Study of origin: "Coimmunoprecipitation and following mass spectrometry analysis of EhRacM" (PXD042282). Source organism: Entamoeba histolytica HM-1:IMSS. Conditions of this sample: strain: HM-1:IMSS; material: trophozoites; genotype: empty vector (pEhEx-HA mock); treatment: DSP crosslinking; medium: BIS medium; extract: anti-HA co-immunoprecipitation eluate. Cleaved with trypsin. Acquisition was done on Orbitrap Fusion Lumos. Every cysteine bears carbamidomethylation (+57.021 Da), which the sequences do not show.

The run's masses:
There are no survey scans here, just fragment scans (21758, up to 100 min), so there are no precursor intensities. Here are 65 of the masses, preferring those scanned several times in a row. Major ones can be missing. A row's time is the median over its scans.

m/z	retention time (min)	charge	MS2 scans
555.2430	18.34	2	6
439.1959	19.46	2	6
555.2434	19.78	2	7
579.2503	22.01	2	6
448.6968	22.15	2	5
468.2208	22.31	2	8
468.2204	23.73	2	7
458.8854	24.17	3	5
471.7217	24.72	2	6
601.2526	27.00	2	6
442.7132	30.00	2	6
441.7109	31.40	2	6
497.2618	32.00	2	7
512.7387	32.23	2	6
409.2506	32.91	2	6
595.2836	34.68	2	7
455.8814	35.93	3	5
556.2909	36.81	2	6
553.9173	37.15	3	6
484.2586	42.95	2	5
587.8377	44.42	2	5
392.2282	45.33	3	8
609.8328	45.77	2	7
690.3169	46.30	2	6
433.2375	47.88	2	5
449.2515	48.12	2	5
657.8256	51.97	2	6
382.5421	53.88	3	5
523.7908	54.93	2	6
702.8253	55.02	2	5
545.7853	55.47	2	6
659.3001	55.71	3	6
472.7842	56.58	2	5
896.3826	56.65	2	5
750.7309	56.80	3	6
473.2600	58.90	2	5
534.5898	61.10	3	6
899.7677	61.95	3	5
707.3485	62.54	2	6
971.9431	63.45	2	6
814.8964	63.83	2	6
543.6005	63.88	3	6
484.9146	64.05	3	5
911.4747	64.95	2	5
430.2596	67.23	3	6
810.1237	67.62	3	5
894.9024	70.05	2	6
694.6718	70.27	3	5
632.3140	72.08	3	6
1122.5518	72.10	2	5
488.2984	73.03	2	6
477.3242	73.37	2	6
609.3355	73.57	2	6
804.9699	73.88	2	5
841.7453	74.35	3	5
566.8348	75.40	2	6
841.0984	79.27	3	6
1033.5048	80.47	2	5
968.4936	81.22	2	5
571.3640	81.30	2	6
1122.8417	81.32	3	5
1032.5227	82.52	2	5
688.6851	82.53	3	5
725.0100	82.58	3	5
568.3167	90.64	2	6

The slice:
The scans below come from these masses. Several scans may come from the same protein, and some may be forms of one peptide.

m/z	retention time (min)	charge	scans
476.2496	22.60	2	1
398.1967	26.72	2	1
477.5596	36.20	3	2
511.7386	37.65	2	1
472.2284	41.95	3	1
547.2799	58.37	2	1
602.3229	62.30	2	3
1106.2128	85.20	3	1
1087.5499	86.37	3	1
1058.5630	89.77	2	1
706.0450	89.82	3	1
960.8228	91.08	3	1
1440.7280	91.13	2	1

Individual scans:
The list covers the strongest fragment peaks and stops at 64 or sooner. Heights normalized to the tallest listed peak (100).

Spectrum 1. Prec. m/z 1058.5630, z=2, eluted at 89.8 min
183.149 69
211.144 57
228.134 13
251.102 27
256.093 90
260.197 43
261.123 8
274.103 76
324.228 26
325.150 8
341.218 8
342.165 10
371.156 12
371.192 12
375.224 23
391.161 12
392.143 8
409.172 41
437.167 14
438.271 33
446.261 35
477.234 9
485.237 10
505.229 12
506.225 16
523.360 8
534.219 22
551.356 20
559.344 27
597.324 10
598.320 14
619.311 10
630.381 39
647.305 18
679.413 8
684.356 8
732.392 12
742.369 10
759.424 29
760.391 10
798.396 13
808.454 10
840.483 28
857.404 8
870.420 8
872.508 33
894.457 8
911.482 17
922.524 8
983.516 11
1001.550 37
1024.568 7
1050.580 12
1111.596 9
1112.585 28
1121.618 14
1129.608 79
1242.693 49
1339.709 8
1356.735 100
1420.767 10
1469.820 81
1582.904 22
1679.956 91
What it could be:
1. GTDYPILNIQELEALADLK (99%)
From: PPi-type phosphoenolpyruvate carboxykinase 1 (PEPCK1, C4LY96)
Ions assigned: 183.149 (int PI-CO), 211.144 (int PI), 228.134 (int LN), 256.093 (b(3)-H2O), 260.197 (y(2)), 261.123 (int YP), 274.103 (b(3)), 324.228 (int PIL), 341.218 (int ILN), 371.192 (int IQE), 375.224 (y(3)), 409.172 (a(4)), 437.167 (b(4)), 438.271 (int PILN), 446.261 (y(4)), 485.237 (int NIQE), 506.225 (a(5)), 534.219 (b(5)), 551.356 (int PILNI), 559.344 (y(5)), 619.311 (a(6)), 630.381 (y(6)), 647.305 (b(6)), 679.413 (int PILNIQ), 732.392 (a(7)), 759.424 (y(7)), 760.391 (b(7)), 840.483 (y(15)++), 857.404 (b(8)-NH3), 872.508 (y(8)), 1001.550 (y(9)), 1111.596 (y(10)-H2O), 1112.585 (y(10)-NH3), 1129.608 (y(10)), 1242.693 (y(11)), 1356.735 (y(12)), 1469.820 (y(13)), 1582.904 (y(14)), 1679.956 (y(15))

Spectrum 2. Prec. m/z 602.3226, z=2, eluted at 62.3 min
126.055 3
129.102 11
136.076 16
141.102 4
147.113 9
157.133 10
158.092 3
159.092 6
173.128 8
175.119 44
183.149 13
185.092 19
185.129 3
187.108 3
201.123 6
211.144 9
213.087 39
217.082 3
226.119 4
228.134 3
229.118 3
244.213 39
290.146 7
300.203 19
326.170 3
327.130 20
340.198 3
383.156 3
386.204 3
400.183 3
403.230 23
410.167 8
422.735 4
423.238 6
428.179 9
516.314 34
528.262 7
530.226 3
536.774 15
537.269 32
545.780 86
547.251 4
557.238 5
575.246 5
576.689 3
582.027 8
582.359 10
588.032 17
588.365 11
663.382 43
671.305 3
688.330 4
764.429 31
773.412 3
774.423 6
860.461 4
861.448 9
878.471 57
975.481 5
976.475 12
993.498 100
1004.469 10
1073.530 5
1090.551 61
What it could be:
1. IPDNTFILDR (99%)
From: PPi-type phosphoenolpyruvate carboxykinase 1 (PEPCK1, C4LY96)
Ions assigned: 158.092 (y(1)-NH3), 175.119 (y(1)), 183.149 (a(2)), 185.092 (int PD-CO), 201.123 (int LD-CO), 211.144 (b(2)), 213.087 (int PD), 229.118 (int LD), 290.146 (y(2)), 326.170 (b(3)), 327.130 (int PDN), 386.204 (y(3)-NH3), 403.230 (y(3)), 428.179 (int PDNT), 516.314 (y(4)), 536.774 (y(9)-H2O++), 537.269 (y(9)-NH3++), 545.780 (y(9)++), 575.246 (int PDNTF), 663.382 (y(5)), 671.305 (b(6)-NH3), 688.330 (b(6)), 764.429 (y(6)), 860.461 (y(7)-H2O), 861.448 (y(7)-NH3), 878.471 (y(7)), 975.481 (y(8)-H2O), 976.475 (y(8)-NH3), 993.498 (y(8)), 1073.530 (y(9)-NH3), 1090.551 (y(9))

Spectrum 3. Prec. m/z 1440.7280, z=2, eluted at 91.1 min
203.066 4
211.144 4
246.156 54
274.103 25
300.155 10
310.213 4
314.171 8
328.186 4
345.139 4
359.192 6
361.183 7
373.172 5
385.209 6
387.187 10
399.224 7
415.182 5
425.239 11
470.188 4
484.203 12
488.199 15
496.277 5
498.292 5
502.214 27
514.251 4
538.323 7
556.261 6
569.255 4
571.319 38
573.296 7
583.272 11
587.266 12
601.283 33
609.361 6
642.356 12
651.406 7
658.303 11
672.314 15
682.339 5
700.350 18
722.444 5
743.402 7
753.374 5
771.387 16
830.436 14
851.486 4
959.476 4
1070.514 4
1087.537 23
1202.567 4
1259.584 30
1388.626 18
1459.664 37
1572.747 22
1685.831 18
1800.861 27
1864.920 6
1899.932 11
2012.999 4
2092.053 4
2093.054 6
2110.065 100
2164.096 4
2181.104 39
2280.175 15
What it could be:
1. SDAIDVVAPLVDIIAEGDQESTAPIDAR (99%)
From: PPi-type phosphoenolpyruvate carboxykinase 1 (PEPCK1, C4LY96)
Ions assigned: 203.066 (b(2)), 211.144 (int PL), 246.156 (y(2)), 274.103 (b(3)), 300.155 (int DAI), 310.213 (int PLV), 314.171 (int DVV), 328.186 (int IDV), 345.139 (int QES), 359.192 (a(4)), 361.183 (y(3)), 385.209 (int DVVA), 387.187 (b(4)), 399.224 (int AIDV), 415.182 (int DAID), 425.239 (int PLVD), 484.203 (b(5)-H2O), 502.214 (b(5)), 538.323 (int PLVDI), 571.319 (y(5)), 583.272 (b(6)-H2O), 601.283 (b(6)), 642.356 (y(6)), 651.406 (int PLVDII), 682.339 (b(7)-H2O), 700.350 (b(7)), 743.402 (y(7)), 753.374 (b(8)-H2O), 771.387 (b(8)), 830.436 (y(8)), 959.476 (y(9)), 1070.514 (y(10)-NH3), 1087.537 (y(10)), 1202.567 (y(11)), 1259.584 (y(12)), 1388.626 (y(13)), 1459.664 (y(14)), 1572.747 (y(15)), 1685.831 (y(16)), 1800.861 (y(17)), 1899.932 (y(18)), 2012.999 (y(19)), 2092.053 (y(20)-H2O), 2093.054 (y(20)-NH3), 2110.065 (y(20)), 2181.104 (y(21)), 2280.175 (y(22))

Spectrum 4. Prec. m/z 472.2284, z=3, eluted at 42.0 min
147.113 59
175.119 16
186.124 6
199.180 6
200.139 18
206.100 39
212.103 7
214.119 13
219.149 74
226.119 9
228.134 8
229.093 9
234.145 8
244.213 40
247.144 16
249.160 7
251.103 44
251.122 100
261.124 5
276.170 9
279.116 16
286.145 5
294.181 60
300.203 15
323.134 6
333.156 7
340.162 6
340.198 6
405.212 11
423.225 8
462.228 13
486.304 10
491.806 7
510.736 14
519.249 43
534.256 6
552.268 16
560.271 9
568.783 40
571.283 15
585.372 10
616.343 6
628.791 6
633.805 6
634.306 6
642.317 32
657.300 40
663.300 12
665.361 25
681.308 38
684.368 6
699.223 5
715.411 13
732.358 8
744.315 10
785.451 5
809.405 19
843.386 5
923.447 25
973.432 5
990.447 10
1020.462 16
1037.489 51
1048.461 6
What it could be:
1. MFVNNKEEEFK (99%)
From: PPi-type phosphoenolpyruvate carboxykinase 1 (PEPCK1, C4LY96)
Ions assigned: 147.113 (y(1)), 186.124 (int VN-CO), 214.119 (int VN), 219.149 (int FV-CO), 229.093 (int NN), 247.144 (int FV), 251.122 (a(2)), 276.170 (y(2)-H2O), 279.116 (b(2)), 294.181 (y(2)), 405.212 (y(3)-H2O), 423.225 (y(3)), 462.228 (y(7)++), 510.736 (y(8)-NH3++), 519.249 (y(8)++), 534.256 (y(4)-H2O), 552.268 (y(4)), 560.271 (y(9)-NH3++), 568.783 (y(9)++), 633.805 (y(10)-NH3++), 634.306 (y(10)-NH3++ isotope), 642.317 (y(10)++), 663.300 (y(5)-H2O), 681.308 (y(5)), 809.405 (y(6)), 923.447 (y(7)), 1020.462 (y(8)-NH3), 1037.489 (y(8))

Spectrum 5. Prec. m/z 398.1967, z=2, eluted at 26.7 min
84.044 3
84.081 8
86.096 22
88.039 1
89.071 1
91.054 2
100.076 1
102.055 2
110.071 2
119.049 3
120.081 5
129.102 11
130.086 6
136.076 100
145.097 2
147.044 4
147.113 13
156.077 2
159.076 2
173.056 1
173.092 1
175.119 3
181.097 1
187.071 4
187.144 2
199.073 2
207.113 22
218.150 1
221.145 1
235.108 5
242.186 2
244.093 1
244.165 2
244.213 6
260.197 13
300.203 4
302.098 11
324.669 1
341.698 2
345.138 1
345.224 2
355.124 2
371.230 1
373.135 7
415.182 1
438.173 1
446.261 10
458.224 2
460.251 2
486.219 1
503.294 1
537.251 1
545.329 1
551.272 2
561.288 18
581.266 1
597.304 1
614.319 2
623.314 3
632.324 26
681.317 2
What it could be:
1. YADGEIK (99%)
From: PPi-type phosphoenolpyruvate carboxykinase 1 (PEPCK1, C4LY96)
Ions assigned: 84.044 (imm(E-H2O)), 84.081 (imm(K-NH3)), 86.096 (imm(L/I)), 88.039 (imm(D)), 102.055 (imm(E)), 129.102 (y(1)-H2O), 130.086 (y(1)-NH3), 136.076 (imm(Y)), 147.113 (y(1)), 159.076 (int AD-CO), 173.056 (int DG), 187.071 (int AD), 207.113 (a(2)), 235.108 (b(2)), 242.186 (y(2)-H2O), 244.093 (int ADG), 260.197 (y(2)), 302.098 (int DGE), 371.230 (y(3)-H2O), 373.135 (int ADGE), 415.182 (int DGEI), 446.261 (y(4)), 561.288 (y(5)), 614.319 (y(6)-H2O), 632.324 (y(6))

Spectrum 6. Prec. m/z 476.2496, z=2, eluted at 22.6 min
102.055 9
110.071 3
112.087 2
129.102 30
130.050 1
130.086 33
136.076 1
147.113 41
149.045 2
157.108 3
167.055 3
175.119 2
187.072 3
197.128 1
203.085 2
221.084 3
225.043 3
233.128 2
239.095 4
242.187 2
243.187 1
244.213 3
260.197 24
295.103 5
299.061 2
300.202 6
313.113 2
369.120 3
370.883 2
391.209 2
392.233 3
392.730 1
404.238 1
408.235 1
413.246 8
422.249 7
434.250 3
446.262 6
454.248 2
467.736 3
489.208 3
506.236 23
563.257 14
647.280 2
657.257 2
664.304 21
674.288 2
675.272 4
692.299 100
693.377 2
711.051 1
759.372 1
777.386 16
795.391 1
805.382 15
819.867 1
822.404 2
Against scan 5, the neutral mass is about 156.11 Da heavier. Shared peaks include that scan's y(1), y(2) and y(4). Shifted by that mass: that scan's b(2) to 391.209 (b(3) here).
What it could be:
1. RYADGEIK (99%)
From: PPi-type phosphoenolpyruvate carboxykinase 1 (PEPCK1, C4LY96)
Ions assigned: 102.055 (imm(E)), 112.087 (imm(R-NH3)), 129.102 (y(1)-H2O), 130.086 (y(1)-NH3), 136.076 (imm(Y)), 147.113 (y(1)), 187.072 (int AD), 242.187 (y(2)-H2O), 260.197 (y(2)), 391.209 (b(3)), 446.262 (y(4)), 467.736 (precursor-NH3++), 489.208 (b(4)-NH3), 506.236 (b(4)), 563.257 (b(5)), 664.304 (a(6)), 674.288 (b(6)-H2O), 675.272 (b(6)-NH3), 692.299 (b(6)), 777.386 (a(7)), 795.391 (y(7)), 805.382 (b(7))

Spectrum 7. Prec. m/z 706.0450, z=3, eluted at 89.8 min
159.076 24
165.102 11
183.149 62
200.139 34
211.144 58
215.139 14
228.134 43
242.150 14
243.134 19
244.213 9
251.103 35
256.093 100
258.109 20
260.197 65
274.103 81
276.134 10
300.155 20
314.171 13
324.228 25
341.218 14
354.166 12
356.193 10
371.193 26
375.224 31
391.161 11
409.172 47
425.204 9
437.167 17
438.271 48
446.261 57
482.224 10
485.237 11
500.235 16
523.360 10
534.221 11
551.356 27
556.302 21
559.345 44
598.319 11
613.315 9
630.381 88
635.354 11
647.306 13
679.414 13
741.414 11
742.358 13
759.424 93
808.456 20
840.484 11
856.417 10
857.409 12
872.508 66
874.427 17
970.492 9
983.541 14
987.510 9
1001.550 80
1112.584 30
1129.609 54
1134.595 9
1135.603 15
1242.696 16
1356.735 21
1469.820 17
The same neutral mass as scan 1, at another charge and at about the same time. Recurring here: that scan's y(7), y(8), y(9), y(10), y(11), y(12), y(13) and y(15)++.
What it could be:
1. GTDYPILNIQELEALADLK (99%)
From: PPi-type phosphoenolpyruvate carboxykinase 1 (PEPCK1, C4LY96)
Ions assigned: 159.076 (b(2)), 183.149 (int PI-CO), 200.139 (int LN-CO), 211.144 (int PI), 215.139 (int EL-CO), 228.134 (int LN), 242.150 (int IQ), 243.134 (int EL), 256.093 (b(3)-H2O), 258.109 (int QE), 260.197 (y(2)), 274.103 (b(3)), 300.155 (int LAD), 314.171 (int LEA), 324.228 (int PIL), 341.218 (int ILN), 356.193 (int NIQ), 371.193 (int IQE), 375.224 (y(3)), 409.172 (a(4)), 437.167 (b(4)), 438.271 (int PILN), 446.261 (y(4)), 485.237 (int NIQE), 500.235 (int QELE), 534.221 (b(5)), 551.356 (int PILNI), 556.302 (y(10)-H2O++), 559.345 (y(5)), 630.381 (y(6)), 647.306 (b(6)), 679.414 (int PILNIQ), 741.414 (y(7)-H2O), 759.424 (y(7)), 840.484 (y(15)++), 856.417 (b(8)-H2O), 857.409 (b(8)-NH3), 872.508 (y(8)), 874.427 (b(8)), 970.492 (b(9)-NH3), 983.541 (y(9)-H2O), 987.510 (b(9)), 1001.550 (y(9)), 1112.584 (y(10)-NH3), 1129.609 (y(10)), 1242.696 (y(11)), 1356.735 (y(12)), 1469.820 (y(13))

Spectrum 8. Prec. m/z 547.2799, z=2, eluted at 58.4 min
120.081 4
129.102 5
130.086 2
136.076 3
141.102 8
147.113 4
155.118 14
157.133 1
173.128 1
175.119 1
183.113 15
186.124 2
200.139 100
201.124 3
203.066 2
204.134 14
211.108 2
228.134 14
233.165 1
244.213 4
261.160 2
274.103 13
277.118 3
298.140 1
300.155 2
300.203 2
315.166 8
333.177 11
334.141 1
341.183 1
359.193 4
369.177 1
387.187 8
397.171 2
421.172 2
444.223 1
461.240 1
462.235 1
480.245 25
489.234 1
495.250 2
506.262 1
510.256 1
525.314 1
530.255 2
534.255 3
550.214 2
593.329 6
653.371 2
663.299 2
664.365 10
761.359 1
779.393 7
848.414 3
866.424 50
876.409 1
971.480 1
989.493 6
What it could be:
1. NISDAIFEGK (99%)
From: PPi-type phosphoenolpyruvate carboxykinase 1 (PEPCK1, C4LY96)
Ions assigned: 120.081 (imm(F)), 129.102 (y(1)-H2O), 130.086 (y(1)-NH3), 147.113 (y(1)), 173.128 (int IS-CO), 183.113 (int IS-H2O), 186.124 (y(2)-H2O), 200.139 (a(2)), 201.124 (int IS), 203.066 (int SD), 204.134 (y(2)), 211.108 (b(2)-NH3), 228.134 (b(2)), 233.165 (int IF-CO), 261.160 (int IF), 274.103 (int SDA), 277.118 (int FE), 298.140 (b(3)-NH3), 300.155 (int DAI), 315.166 (b(3)), 333.177 (y(3)), 334.141 (int FEG), 387.187 (int ISDA), 461.240 (int AIFE), 462.235 (y(4)-H2O), 480.245 (y(4)), 593.329 (y(5)), 664.365 (y(6)), 779.393 (y(7)), 848.414 (y(8)-H2O), 866.424 (y(8))

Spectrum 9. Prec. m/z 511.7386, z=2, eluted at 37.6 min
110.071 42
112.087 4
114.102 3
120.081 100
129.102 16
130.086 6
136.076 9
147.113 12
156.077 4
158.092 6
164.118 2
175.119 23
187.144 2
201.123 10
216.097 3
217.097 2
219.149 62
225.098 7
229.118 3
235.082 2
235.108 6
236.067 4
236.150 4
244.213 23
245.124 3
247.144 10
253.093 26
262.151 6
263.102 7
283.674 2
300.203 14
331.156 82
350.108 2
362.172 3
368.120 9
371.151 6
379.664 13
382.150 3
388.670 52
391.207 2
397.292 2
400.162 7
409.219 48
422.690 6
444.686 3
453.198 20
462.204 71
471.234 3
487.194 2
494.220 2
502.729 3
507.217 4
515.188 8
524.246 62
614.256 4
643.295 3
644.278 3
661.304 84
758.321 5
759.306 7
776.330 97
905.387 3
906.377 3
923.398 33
What it could be:
1. VFDHDFSR (99%)
From: PPi-type phosphoenolpyruvate carboxykinase 1 (PEPCK1, C4LY96)
Ions assigned: 110.071 (imm(H)), 112.087 (imm(R-NH3)), 120.081 (imm(F)), 158.092 (y(1)-NH3), 175.119 (y(1)), 217.097 (int FS-H2O), 219.149 (a(2)), 225.098 (int DH-CO), 235.108 (int FS), 245.124 (y(2)-NH3), 247.144 (b(2)), 253.093 (int DH), 262.151 (y(2)), 263.102 (int FD), 331.156 (y(5)++), 362.172 (b(3)), 368.120 (int DHD), 379.664 (y(6)-H2O++), 388.670 (y(6)++), 391.207 (y(3)-H2O), 400.162 (int FDH), 409.219 (y(3)), 453.198 (y(7)-H2O++), 462.204 (y(7)++), 487.194 (int HDFS), 502.729 (precursor-H2O++), 507.217 (y(4)-NH3), 515.188 (int FDHD), 524.246 (y(4)), 614.256 (b(5)), 643.295 (y(5)-H2O), 644.278 (y(5)-NH3), 661.304 (y(5)), 758.321 (y(6)-H2O), 759.306 (y(6)-NH3), 776.330 (y(6)), 905.387 (y(7)-H2O), 906.377 (y(7)-NH3), 923.398 (y(7))

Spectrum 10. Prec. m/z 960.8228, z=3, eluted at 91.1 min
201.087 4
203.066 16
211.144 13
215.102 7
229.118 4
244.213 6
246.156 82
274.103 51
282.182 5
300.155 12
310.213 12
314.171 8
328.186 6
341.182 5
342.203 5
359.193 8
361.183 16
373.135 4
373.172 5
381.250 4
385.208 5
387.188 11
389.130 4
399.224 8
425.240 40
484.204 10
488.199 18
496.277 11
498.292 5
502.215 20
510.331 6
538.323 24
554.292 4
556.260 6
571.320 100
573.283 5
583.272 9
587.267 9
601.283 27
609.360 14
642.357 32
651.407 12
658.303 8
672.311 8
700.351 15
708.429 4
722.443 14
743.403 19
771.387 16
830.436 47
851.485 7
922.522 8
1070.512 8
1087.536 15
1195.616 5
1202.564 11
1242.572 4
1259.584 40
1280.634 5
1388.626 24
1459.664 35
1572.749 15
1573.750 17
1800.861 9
The same neutral mass as scan 3, at another charge and at about the same time. The peaks in common include that scan's y(8), y(10), y(11), y(12), y(13), y(14), y(15) and y(17).
What it could be:
1. SDAIDVVAPLVDIIAEGDQESTAPIDAR (99%)
From: PPi-type phosphoenolpyruvate carboxykinase 1 (PEPCK1, C4LY96)
Ions assigned: 201.087 (int AE), 203.066 (b(2)), 211.144 (int PL), 215.102 (int DV), 229.118 (int ID), 246.156 (y(2)), 274.103 (b(3)), 282.182 (int APL), 300.155 (int DAI), 310.213 (int PLV), 314.171 (int DVV), 328.186 (int IDV), 342.203 (int DII), 359.193 (a(4)), 361.183 (y(3)), 373.135 (int DQE), 381.250 (int VAPL), 385.208 (int DVVA), 387.188 (b(4)), 399.224 (int AIDV), 425.240 (int PLVD), 484.204 (b(5)-H2O), 502.215 (b(5)), 538.323 (int PLVDI), 554.292 (y(5)-NH3), 571.320 (y(5)), 583.272 (b(6)-H2O), 601.283 (b(6)), 642.357 (y(6)), 651.407 (int PLVDII), 700.351 (b(7)), 743.403 (y(7)), 771.387 (b(8)), 830.436 (y(8)), 1070.512 (y(10)-NH3), 1087.536 (y(10)), 1195.616 (b(12)), 1202.564 (y(11)), 1259.584 (y(12)), 1388.626 (y(13)), 1459.664 (y(14)), 1572.749 (y(15)), 1573.750 (y(15) isotope), 1800.861 (y(17))

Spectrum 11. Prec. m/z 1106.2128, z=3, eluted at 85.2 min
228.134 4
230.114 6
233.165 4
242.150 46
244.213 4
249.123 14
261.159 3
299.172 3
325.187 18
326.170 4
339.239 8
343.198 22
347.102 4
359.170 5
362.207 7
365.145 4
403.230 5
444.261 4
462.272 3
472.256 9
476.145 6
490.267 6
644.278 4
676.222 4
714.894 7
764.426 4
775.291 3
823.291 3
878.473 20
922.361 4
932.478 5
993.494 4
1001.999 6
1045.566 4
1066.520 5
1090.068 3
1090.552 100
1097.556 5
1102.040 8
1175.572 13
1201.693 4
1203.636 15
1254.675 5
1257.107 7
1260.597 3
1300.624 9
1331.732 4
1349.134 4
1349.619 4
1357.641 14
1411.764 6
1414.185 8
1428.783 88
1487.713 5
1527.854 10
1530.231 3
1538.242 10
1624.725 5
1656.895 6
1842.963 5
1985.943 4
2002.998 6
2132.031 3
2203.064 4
Compared with scan 2, the neutral mass is about 2112.99 Da heavier. Shared peaks include scan 2's y(3), y(6), y(7), y(8) and y(9).
What it could be:
1. LQTFLNSYFAECGEEVPKIPDNTFILDR (99%)
From: PPi-type phosphoenolpyruvate carboxykinase 1 (PEPCK1, C4LY96)
Ions assigned: 228.134 (int LN), 230.114 (int QT), 233.165 (int FL-CO), 242.150 (b(2)), 249.123 (int TF), 261.159 (int FL), 325.187 (b(3)-H2O), 326.170 (b(3)-NH3), 339.239 (int PKI), 343.198 (b(3)), 347.102 (int ECG), 362.207 (int TFL), 365.145 (int NSY), 403.230 (y(3)), 462.272 (a(4)), 472.256 (b(4)-H2O), 476.145 (int ECGE), 490.267 (b(4)), 714.894 (y(12)++), 764.426 (y(6)), 878.473 (y(7)), 993.494 (y(8)), 1001.999 (y(17)++), 1066.520 (y(18)++), 1090.552 (y(9)), 1102.040 (y(19)++), 1175.572 (y(20)++), 1203.636 (y(10)), 1257.107 (y(21)++), 1300.624 (y(22)++), 1331.732 (y(11)), 1349.134 (y(23)-NH3++), 1357.641 (y(23)++), 1411.764 (y(12)-NH3), 1414.185 (y(24)++), 1428.783 (y(12)), 1487.713 (y(25)++), 1527.854 (y(13)), 1538.242 (y(26)++), 1656.895 (y(14)), 1842.963 (y(16)), 2002.998 (y(17)), 2132.031 (y(18)), 2203.064 (y(19))

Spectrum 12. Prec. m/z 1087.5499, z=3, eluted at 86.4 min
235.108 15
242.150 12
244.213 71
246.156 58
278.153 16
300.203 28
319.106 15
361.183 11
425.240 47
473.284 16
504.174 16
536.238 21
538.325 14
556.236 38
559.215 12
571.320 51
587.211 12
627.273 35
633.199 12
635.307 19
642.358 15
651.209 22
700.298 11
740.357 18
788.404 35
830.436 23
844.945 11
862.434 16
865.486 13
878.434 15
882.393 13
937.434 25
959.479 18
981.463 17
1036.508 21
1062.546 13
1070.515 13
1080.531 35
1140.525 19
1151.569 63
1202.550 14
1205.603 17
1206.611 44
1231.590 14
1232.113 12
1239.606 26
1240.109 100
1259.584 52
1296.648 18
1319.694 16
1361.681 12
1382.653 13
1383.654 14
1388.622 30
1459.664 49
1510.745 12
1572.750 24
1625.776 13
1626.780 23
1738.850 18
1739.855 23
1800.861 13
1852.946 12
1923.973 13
Compared with scan 10, the neutral mass is about 380.18 Da heavier. Recurring here: scan 10's y(5), y(6), y(8), y(12), y(13), y(14), y(15) and y(17). Moved by the same mass: scan 10's b(5) to 882.393 (b(8) here), b(6) to 981.463 (b(9) here), b(7) to 1080.531 (b(10) here), b(8) to 1151.569 (b(11) here).
What it could be:
1. HDKSDAIDVVAPLVDIIAEGDQESTAPIDAR (99%)
From: PPi-type phosphoenolpyruvate carboxykinase 1 (PEPCK1, C4LY96)
Ions assigned: 246.156 (y(2)), 361.183 (y(3)), 425.240 (int PLVD), 538.325 (int PLVDI), 571.320 (y(5)), 642.358 (y(6)), 788.404 (b(15)++), 830.436 (y(8)), 844.945 (b(16)++), 882.393 (b(8)), 959.479 (y(9)), 981.463 (b(9)), 1070.515 (y(10)-NH3), 1080.531 (b(10)), 1151.569 (b(11)), 1231.590 (b(12)-NH3), 1259.584 (y(12)), 1388.622 (y(13)), 1459.664 (y(14)), 1572.750 (y(15)), 1800.861 (y(17))

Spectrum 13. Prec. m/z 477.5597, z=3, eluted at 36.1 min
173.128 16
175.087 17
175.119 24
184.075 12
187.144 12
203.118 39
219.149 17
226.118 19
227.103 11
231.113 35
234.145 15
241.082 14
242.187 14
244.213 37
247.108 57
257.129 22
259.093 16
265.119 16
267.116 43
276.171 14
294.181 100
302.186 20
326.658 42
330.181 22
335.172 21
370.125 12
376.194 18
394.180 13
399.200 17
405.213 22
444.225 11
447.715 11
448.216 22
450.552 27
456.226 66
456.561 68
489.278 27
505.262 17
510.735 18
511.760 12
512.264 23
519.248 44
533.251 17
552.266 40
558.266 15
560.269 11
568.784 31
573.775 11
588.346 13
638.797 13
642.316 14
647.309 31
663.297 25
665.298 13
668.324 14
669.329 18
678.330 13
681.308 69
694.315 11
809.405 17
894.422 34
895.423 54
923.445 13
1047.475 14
Compared with scan 4, the neutral mass is about 15.99 Da heavier. Recurring here: that scan's y(2), y(4), y(5), y(6), y(7), y(8)++, y(9)++ and y(10)++.
What it could be:
1. M[Oxidation]FVNNKEEEFK (99%)
From: PPi-type phosphoenolpyruvate carboxykinase 1 (PEPCK1, C4LY96)
Ions assigned: 231.113 (b(2)-CH4SO), 267.116 (a(2)), 276.171 (y(2)-H2O), 294.181 (y(2)), 330.181 (b(3)-CH4SO), 394.180 (b(3)), 405.213 (y(3)-H2O), 444.225 (b(4)-CH4SO), 456.226 (precursor-CH4SO+++), 456.561 (precursor-CH4SO+++ isotope), 510.735 (y(8)-NH3++), 519.248 (y(8)++), 552.266 (y(4)), 558.266 (b(5)-CH4SO), 560.269 (y(9)-NH3++), 568.784 (y(9)++), 642.316 (y(10)++), 663.297 (y(5)-H2O), 681.308 (y(5)), 809.405 (y(6)), 923.445 (y(7))

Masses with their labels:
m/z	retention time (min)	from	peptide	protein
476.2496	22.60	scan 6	RYADGEIK	PEPCK1
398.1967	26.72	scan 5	YADGEIK	PEPCK1
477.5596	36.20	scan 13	M[Oxidation]FVNNKEEEFK	PEPCK1
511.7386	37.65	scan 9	VFDHDFSR	PEPCK1
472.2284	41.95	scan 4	MFVNNKEEEFK	PEPCK1
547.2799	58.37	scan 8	NISDAIFEGK	PEPCK1
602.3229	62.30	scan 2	IPDNTFILDR	PEPCK1
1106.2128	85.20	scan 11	LQTFLNSYFAECGEEVPKIPDNTFILDR	PEPCK1
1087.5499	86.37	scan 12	HDKSDAIDVVAPLVDIIAEGDQESTAPIDAR	PEPCK1
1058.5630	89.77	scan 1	GTDYPILNIQELEALADLK	PEPCK1
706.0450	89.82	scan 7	GTDYPILNIQELEALADLK	PEPCK1
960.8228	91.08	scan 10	SDAIDVVAPLVDIIAEGDQESTAPIDAR	PEPCK1
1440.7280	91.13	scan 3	SDAIDVVAPLVDIIAEGDQESTAPIDAR	PEPCK1

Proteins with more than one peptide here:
- Scans 1, 2, 3, 4, 5, 6, 7, 8, 9, 10, 11, 12 and 13: 10 peptides of PPi-type phosphoenolpyruvate carboxykinase 1 (PEPCK1, C4LY96). These scans cover residues 7-25, 36-94, 493-513 and 518-533 of its 1151 residues.